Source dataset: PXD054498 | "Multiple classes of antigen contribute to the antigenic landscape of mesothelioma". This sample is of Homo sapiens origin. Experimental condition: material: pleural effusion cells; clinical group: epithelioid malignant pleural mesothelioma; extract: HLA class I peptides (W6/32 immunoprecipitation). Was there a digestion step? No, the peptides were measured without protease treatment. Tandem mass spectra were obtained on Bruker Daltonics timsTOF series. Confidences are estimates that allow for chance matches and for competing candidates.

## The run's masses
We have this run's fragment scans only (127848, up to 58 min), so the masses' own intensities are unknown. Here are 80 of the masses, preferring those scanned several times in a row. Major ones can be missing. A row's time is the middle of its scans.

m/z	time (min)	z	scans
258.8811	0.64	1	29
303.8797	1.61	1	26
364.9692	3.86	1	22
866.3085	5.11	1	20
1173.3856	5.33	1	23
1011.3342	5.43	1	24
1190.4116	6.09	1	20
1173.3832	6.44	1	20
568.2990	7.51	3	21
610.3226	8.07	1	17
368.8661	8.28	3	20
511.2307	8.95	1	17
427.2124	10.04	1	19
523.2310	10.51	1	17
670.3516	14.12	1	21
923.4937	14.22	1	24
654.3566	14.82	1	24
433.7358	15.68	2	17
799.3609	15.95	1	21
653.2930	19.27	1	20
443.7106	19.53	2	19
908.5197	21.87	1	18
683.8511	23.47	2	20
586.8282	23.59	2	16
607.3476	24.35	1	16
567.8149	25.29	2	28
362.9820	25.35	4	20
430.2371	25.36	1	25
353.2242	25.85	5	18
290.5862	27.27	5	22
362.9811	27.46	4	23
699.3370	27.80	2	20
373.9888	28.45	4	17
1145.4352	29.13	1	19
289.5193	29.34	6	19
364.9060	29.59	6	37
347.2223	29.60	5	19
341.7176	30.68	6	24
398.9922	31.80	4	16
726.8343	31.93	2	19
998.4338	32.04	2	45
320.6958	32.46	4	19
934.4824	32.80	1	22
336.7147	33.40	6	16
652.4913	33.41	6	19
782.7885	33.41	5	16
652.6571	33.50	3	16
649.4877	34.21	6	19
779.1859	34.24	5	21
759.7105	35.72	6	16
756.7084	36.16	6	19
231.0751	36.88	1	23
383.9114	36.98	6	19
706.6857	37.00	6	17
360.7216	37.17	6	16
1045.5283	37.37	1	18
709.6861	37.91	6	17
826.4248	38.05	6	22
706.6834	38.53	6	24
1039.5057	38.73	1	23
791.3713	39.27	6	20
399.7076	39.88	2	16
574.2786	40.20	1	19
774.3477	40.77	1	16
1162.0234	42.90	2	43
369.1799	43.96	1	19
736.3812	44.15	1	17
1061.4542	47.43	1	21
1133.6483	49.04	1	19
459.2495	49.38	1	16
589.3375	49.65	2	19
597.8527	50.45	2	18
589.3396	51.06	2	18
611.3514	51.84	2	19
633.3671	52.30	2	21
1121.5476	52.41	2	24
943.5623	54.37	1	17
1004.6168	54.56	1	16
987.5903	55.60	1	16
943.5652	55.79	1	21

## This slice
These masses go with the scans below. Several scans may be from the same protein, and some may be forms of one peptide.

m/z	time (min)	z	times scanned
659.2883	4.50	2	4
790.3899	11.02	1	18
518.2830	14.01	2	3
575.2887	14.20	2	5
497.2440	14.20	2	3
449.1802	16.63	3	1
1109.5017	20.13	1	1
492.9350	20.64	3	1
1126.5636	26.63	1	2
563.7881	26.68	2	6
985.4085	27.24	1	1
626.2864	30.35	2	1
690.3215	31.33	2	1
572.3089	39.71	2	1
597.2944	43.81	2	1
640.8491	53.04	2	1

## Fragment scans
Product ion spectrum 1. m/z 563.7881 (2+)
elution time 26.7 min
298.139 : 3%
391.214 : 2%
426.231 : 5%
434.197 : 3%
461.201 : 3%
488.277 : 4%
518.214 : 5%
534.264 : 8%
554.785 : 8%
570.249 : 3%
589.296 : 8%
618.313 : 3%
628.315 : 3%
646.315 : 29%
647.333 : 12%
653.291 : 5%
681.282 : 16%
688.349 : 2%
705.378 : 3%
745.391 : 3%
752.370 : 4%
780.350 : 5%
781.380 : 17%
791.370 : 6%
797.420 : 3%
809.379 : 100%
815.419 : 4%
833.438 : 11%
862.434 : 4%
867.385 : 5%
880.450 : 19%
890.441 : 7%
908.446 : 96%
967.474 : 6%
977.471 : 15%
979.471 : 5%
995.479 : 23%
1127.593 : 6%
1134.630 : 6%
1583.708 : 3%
Peak identities:
b4	426.231
b5 +Y	589.296
b6 +G	646.315
b7 +Y	809.379
b8 +V	908.446
b9 +S	995.479
b7-H2O	791.370
b8-H2O	890.441
b9-H2O	977.471
a6	618.313
a7	781.380
a8	880.450
a9	967.474
p-H2O++	554.785
internal PAE	298.139
internal PAEY	461.201
internal PAEYG	518.214
internal PAEYGY	681.282
Possible identities: {"KPAEYGYVSL": "99%"}

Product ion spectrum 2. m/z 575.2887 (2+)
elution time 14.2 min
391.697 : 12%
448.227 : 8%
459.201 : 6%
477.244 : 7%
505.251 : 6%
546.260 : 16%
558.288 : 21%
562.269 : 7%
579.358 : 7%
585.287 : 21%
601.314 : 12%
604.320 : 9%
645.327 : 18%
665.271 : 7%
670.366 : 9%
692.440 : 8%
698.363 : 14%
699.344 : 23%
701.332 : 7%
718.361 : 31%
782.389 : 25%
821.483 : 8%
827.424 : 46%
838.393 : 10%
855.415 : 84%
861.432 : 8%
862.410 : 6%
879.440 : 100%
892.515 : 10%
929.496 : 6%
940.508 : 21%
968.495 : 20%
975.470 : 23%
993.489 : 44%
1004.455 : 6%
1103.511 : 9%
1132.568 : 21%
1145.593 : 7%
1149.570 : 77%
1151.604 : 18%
Peak identities:
y4	546.260
y5 +V	645.327
y6 +H	782.389
y6++	391.697
y7 +P	879.440
y8 +N	993.489
b5	505.251
b6 +V	604.320
b7 +N	718.361
b8 +H	855.415
b9 +L	968.495
y7-NH3	862.410
b7-NH3	701.332
b8-NH3	838.393
a8	827.424
a9	940.508
p	1149.570
internal VNPH	448.227
internal PHVNH	585.287
internal PHVNHL	698.363
Possible identities: {"GVNPHVNHLY": "99%"}
Probable second peptide in the scan: EEAEIIRKY/2 at m/z 575.80, with y4 579.358, y5 692.440, y6 821.483, y7 892.515

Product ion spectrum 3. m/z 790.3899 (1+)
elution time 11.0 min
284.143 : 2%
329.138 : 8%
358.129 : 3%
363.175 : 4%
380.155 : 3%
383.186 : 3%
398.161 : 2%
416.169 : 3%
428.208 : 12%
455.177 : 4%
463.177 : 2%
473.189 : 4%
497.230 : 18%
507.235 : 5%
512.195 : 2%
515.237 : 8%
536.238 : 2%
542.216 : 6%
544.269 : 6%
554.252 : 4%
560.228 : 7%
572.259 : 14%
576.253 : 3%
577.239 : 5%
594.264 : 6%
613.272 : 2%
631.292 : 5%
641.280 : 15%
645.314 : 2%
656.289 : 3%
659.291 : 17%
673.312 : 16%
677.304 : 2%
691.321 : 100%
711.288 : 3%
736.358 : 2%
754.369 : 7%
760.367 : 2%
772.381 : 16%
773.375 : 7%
Peak identities:
y6	507.235
y7 +S	594.264
y8 +P	691.321
b5	428.208
b6 +S	515.237
b7 +G	572.259
b8 +S	659.291
y7-H2O	576.253
y8-H2O	673.312
b6-H2O	497.230
b7-H2O	554.252
b8-H2O	641.280
a7	544.269
a8	631.292
p-H2O	772.381
internal PSGS	329.138
internal PSGSS	416.169
internal PSGSSG	473.189
p-H2O isotope	773.375
Possible identities: {"VPSGSSGSL": "99%"}

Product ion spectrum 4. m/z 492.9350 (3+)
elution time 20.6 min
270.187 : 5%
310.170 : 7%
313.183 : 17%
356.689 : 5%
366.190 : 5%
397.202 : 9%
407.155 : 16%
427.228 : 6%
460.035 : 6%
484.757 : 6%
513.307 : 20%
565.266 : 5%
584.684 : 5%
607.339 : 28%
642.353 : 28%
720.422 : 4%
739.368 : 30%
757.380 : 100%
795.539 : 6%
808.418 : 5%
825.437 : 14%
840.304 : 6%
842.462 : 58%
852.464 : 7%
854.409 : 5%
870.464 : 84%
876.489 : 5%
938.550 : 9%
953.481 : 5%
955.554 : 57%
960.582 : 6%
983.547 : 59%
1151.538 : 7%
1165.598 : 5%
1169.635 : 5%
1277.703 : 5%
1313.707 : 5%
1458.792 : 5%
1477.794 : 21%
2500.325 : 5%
Peak identities:
y2 +KY	310.170
y3 +S	397.202
y5 +LP	607.339
y6 +L	720.422
b2 +RL	270.187
b4 +KD	513.307
b5 +E	642.353
b6 +D	757.380
b7 +L	870.464
b8 +L	983.547
b6-H2O	739.368
b7-H2O	852.464
b7-NH3++	427.228
b11-H2O	1277.703
a7	842.462
a8	955.554
internal PSK	313.183
Possible identities: {"RLKDEDLLPSKY": "99%"}

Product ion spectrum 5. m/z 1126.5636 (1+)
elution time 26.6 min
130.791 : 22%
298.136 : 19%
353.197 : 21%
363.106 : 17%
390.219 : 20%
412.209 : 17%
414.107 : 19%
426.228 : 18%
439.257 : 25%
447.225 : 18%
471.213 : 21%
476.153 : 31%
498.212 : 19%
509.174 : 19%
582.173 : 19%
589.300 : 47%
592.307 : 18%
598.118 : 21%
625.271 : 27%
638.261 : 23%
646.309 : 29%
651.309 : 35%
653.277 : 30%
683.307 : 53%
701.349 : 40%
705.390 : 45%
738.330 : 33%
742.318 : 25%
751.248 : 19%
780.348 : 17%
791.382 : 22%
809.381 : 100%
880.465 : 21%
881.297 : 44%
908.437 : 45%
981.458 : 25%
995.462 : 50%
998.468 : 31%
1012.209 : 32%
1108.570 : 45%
The same neutral mass as scan 1, in a different charge state and at about the same time. Recurring here: scan 1's b4, b5, b6, b7, b8 and b9.
Peak identities:
y6	701.349
y9 +PAE	998.468
b4	426.228
b5 +Y	589.300
b6 +G	646.309
b7 +Y	809.381
b8 +V	908.437
b9 +S	995.462
p-H2O	1108.570
internal PAE	298.136
Possible identities: {"KPAEYGYVSL": "99%"}

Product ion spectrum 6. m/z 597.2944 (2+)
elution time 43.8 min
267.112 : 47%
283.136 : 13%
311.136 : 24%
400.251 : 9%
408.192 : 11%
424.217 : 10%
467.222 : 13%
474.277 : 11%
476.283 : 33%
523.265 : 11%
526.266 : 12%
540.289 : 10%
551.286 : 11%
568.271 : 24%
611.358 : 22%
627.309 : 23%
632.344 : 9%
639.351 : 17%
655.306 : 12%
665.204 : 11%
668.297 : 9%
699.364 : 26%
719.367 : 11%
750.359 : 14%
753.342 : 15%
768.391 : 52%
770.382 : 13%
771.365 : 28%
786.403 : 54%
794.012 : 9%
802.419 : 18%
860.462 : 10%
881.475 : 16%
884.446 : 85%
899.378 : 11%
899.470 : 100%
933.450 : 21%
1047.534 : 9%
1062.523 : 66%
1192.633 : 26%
Peak identities:
y3 +YEL	424.217
y5 +KF	699.364
y6 +S	786.403
y7 +L	899.470
b3 +MYL	408.192
b6 +SKF	770.382
b7 +Y	933.450
b7++	467.222
b8 +E	1062.523
y6-H2O	768.391
y7-H2O	881.475
y8-NH3++	523.265
b6-NH3	753.342
a2	267.112
internal FY	311.136
internal LSKF	476.283
internal SKFY	526.266
internal KFYE	568.271
Possible identities: {"MYLSKFYEL": "99%"}

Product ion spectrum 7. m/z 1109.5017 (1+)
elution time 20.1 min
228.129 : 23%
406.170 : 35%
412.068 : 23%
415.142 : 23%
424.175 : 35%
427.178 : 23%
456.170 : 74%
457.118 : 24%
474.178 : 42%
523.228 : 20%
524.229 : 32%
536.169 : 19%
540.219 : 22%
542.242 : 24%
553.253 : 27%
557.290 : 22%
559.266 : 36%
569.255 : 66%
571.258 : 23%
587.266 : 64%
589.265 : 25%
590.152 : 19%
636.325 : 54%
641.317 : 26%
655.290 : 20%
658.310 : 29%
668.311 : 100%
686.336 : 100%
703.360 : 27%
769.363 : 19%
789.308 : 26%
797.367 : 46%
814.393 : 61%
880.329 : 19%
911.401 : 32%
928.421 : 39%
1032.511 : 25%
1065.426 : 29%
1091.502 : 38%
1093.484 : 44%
Peak identities:
y3 +QNY	424.175
y4 +V	523.228
y5 +L	636.325
b4	474.178
b5 +L	587.266
b6 +V	686.336
b7 +Q	814.393
b8 +N	928.421
y3-H2O	406.170
b4-H2O	456.170
b5-H2O	569.255
b6-H2O	668.311
b7-NH3	797.367
b8-NH3	911.401
a5	559.266
p-H2O	1091.502
internal VQ	228.129
Possible identities: {"EENTLVQNY": "99%"}

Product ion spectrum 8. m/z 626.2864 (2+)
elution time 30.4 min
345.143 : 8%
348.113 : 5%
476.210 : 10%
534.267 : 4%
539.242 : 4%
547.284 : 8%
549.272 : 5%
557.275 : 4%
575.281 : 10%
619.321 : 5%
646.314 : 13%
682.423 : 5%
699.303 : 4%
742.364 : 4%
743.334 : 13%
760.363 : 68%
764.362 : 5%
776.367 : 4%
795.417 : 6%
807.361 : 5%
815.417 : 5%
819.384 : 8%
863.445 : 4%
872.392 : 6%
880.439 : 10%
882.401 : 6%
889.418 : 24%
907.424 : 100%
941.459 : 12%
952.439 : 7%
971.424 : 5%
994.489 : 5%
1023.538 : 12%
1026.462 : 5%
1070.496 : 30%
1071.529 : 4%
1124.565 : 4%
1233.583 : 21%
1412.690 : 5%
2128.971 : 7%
Peak identities:
y2 +YY	345.143
y6	776.367
b4	476.210
b5 +V	575.281
b6 +A	646.314
b7 +N	760.363
b8 +F	907.424
b9 +Y	1070.496
b5-H2O	557.275
b7-H2O	742.364
b7-NH3	743.334
b8-H2O	889.418
a5	547.284
Possible identities: {"KSMEVANFYY": "99%"}

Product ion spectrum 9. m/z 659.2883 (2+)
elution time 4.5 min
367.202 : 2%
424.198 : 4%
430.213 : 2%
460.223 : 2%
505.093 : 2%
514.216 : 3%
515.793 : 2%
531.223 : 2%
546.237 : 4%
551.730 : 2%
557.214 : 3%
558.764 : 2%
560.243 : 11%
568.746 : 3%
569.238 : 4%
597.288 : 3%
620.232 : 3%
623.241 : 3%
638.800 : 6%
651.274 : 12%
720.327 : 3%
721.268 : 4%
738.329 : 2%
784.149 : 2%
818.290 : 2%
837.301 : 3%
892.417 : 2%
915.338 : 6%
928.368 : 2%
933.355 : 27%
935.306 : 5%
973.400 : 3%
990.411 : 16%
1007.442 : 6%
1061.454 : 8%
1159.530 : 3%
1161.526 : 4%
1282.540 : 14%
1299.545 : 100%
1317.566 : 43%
Peak identities:
y5	620.232
y6 +T	721.268
y8 +PD	933.355
y9 +K	1061.454
y9++	531.223
b5	597.288
b8 +TGH	892.417
b9 +D	1007.442
b10++ +E	568.746
y7-H2O	818.290
y8-H2O	915.338
b3-H2O	367.202
b7-NH3	738.329
b9-NH3	990.411
b10-NH3++	560.243
p	1317.566
internal PDTGHD	623.241
b10++ isotope	569.238
Possible identities: {"QQKPDTGHDEY": "99%"}

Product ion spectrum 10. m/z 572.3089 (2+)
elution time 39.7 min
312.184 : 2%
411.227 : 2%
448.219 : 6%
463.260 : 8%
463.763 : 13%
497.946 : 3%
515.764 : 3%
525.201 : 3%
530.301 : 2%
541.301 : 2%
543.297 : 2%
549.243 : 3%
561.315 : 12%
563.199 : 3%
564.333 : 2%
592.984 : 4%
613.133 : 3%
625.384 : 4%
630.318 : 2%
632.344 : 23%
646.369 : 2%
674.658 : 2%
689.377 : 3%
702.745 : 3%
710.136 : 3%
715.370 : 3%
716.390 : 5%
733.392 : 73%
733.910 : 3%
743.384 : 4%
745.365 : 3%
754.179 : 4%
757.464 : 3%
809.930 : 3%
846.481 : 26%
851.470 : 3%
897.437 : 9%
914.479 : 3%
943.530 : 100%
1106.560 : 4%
Peak identities:
y3 +SRW	448.219
y4 +L	561.315
y5 +A	632.344
y6 +T	733.392
y7 +L	846.481
y8 +P	943.530
b4	411.227
y4-H2O	543.297
y6-H2O	715.370
y6-NH3	716.390
y8-H2O++	463.260
y8-NH3++	463.763
Possible identities: {"AEPLTALSRW": "99%"}

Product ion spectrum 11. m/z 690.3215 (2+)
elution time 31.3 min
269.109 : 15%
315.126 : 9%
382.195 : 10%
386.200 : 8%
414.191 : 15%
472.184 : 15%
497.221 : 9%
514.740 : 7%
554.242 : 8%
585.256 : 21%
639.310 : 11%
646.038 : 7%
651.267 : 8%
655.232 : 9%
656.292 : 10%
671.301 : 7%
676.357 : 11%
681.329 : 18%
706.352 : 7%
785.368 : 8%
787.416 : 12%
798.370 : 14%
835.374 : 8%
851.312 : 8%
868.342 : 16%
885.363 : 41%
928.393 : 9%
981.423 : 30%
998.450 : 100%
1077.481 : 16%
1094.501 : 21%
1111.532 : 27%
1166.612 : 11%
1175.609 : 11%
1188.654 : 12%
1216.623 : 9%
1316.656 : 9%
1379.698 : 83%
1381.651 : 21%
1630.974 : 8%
Peak identities:
y2 +SY	269.109
y3 +L	382.195
b3 +AEN	315.126
b4 +V	414.191
b6 +NQ	656.292
b8 +DN	885.363
b9 +L	998.450
b10 +L	1111.532
y6-H2O	706.352
y7-NH3	835.374
b8-NH3	868.342
b9-NH3	981.423
b10-NH3	1094.501
a4	386.200
p-H2O++	681.329
Possible identities: {"AENVNQDNLLSY": "99%"}

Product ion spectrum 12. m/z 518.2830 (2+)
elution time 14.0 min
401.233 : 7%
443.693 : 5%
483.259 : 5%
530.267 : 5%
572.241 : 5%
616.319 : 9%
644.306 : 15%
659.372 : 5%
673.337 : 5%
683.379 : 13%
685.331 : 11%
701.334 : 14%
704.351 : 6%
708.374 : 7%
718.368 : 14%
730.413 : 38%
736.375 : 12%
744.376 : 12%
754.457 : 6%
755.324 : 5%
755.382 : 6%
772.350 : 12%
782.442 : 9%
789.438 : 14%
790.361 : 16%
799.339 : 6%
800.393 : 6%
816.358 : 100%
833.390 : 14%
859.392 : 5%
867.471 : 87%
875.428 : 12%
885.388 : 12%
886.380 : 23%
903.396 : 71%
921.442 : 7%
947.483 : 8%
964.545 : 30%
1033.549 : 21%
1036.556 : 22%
Peak identities: nothing assigned
Possible identities: no confident match

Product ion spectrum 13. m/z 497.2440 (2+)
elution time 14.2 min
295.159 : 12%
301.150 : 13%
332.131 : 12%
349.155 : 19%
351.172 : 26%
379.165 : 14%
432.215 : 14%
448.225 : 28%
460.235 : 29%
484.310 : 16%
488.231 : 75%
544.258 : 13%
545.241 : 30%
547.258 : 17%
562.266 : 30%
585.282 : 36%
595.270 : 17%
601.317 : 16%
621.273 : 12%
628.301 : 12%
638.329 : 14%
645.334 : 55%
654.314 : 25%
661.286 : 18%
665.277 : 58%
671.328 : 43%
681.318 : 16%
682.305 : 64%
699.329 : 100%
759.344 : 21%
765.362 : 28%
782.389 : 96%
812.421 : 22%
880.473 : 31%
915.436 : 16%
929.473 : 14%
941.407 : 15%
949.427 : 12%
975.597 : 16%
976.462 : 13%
Against scan 2, this peptide measures about 156.09 Da lighter. Recurring here: scan 2's y5 and y6. Moved by the same mass: scan 2's b5 to 349.155 (b3 here), b6 to 448.225 (b4 here), b7 to 562.266 (b5 here), b8 to 699.329 (b6 here), b9 to 812.421 (b7 here).
Peak identities:
y2 +LY	295.159
y3 +H	432.215
y5 +VN	645.334
y6 +H	782.389
b3 +NPH	349.155
b4 +V	448.225
b5 +N	562.266
b6 +H	699.329
b7 +L	812.421
y5-NH3	628.301
y6-NH3	765.362
b3-NH3	332.131
b5-H2O	544.258
b5-NH3	545.241
b6-H2O	681.318
b6-NH3	682.305
a6	671.328
p-H2O++	488.231
internal HVN	351.172
internal PHVNH	585.282
Possible identities: {"NPHVNHLY": "99%"}

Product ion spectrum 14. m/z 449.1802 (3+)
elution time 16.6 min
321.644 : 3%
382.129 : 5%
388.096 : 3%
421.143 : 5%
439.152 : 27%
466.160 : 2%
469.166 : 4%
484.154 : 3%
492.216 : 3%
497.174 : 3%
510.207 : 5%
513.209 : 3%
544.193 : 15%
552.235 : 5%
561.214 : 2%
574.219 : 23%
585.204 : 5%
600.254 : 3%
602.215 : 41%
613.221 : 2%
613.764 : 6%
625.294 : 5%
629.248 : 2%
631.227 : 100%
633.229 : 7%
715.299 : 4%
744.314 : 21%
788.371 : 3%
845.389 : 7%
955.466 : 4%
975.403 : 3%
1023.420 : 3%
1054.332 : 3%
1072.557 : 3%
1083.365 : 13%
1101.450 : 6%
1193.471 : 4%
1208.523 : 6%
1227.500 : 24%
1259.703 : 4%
Peak identities: nothing assigned
Possible identities: not identified

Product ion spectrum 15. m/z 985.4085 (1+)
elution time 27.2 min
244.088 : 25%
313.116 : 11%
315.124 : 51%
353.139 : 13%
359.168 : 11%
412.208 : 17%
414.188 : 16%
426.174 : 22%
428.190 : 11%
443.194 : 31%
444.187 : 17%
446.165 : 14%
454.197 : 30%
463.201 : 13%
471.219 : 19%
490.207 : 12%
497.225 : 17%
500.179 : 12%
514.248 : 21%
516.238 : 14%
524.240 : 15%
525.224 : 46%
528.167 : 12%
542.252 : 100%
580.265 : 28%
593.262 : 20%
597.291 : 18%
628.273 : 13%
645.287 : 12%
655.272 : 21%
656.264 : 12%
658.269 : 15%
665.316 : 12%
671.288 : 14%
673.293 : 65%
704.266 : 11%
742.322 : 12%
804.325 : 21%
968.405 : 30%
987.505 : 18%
Peak identities:
y2 +MY	313.116
y6	671.288
y7 +A	742.322
b2 +NE	244.088
b3 +A	315.124
b4 +V	414.188
b5 +G	471.219
b6 +A	542.252
b7 +M	673.293
b8 +M	804.325
b5-NH3	454.197
b6-H2O	524.240
b6-NH3	525.224
b7-H2O	655.272
b7-NH3	656.264
a6	514.248
a7	645.287
p-NH3	968.405
internal VGAM	359.168
Possible identities: {"NEAVGAMMY": "99%"}

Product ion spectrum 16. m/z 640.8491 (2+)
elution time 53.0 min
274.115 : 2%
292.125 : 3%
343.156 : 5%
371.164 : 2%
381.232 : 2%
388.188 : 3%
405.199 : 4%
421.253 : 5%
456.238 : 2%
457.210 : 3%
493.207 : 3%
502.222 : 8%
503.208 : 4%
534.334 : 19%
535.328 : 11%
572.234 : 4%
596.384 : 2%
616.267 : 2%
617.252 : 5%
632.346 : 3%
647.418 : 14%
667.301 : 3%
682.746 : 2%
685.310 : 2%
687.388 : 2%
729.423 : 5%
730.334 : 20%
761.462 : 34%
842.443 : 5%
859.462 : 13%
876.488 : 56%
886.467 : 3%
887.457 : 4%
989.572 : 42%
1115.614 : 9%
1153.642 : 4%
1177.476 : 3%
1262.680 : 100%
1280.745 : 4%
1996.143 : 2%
Peak identities:
y3 +VRF	421.253
y4 +L	534.334
y5 +L	647.418
y6 +N	761.462
y6++	381.232
y7 +D	876.488
y8 +L	989.572
b2 +QY	292.125
b9	1115.614
y7-NH3	859.462
b2-H2O	274.115
b3-NH3	388.188
b4-H2O	502.222
b4-NH3	503.208
b5-H2O	616.267
b5-NH3	617.252
b6-NH3	730.334
b7-H2O	842.443
internal LDN	343.156
internal LDNL	456.238
y4 isotope	535.328
Possible identities: {"QYLDNLLVRF": "99%"}

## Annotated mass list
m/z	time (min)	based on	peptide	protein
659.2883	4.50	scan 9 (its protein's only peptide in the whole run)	QQKPDTGHDEY	ADAMTS2 (rests on one peptide)
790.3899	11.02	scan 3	VPSGSSGSL	CEBPB
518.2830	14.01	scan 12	unknown	-
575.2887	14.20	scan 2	GVNPHVNHLY	PLS3
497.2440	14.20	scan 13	NPHVNHLY	PLS3
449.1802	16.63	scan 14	unknown	-
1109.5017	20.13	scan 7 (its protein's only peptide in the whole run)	EENTLVQNY	BTAF1 (rests on one peptide)
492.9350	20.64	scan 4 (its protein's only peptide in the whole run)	RLKDEDLLPSKY	LCMT1 (rests on one peptide)
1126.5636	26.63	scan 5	KPAEYGYVSL	CEBPB
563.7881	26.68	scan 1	KPAEYGYVSL	CEBPB
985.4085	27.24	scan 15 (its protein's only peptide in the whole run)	NEAVGAMMY	CTBP2 (rests on one peptide)
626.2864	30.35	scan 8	KSMEVANFYY	CEBPB
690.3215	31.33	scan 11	AENVNQDNLLSY	MICAL2
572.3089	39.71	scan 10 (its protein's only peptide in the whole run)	AEPLTALSRW	TMEM229B (rests on one peptide)
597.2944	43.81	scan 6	MYLSKFYEL	MICAL2
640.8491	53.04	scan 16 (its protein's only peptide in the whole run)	QYLDNLLVRF	PIK3CA (rests on one peptide)

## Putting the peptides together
- Scans 1, 3, 5 and 8: 3 peptides of CCAAT/enhancer-binding protein beta (CEBPB, P17676). These scans cover residues 22-31, 133-142 and 216-224 of its 345 residues.
- Scans 2 and 13: 2 peptides of Plastin-3 (PLS3, P13797). These scans cover residues 411-420 of its 630 residues.
- Scans 6 and 11: 2 peptides of [F-actin]-monooxygenase MICAL2 (MICAL2, O94851). These scans cover residues 327-338 and 612-620 of its 1957 residues.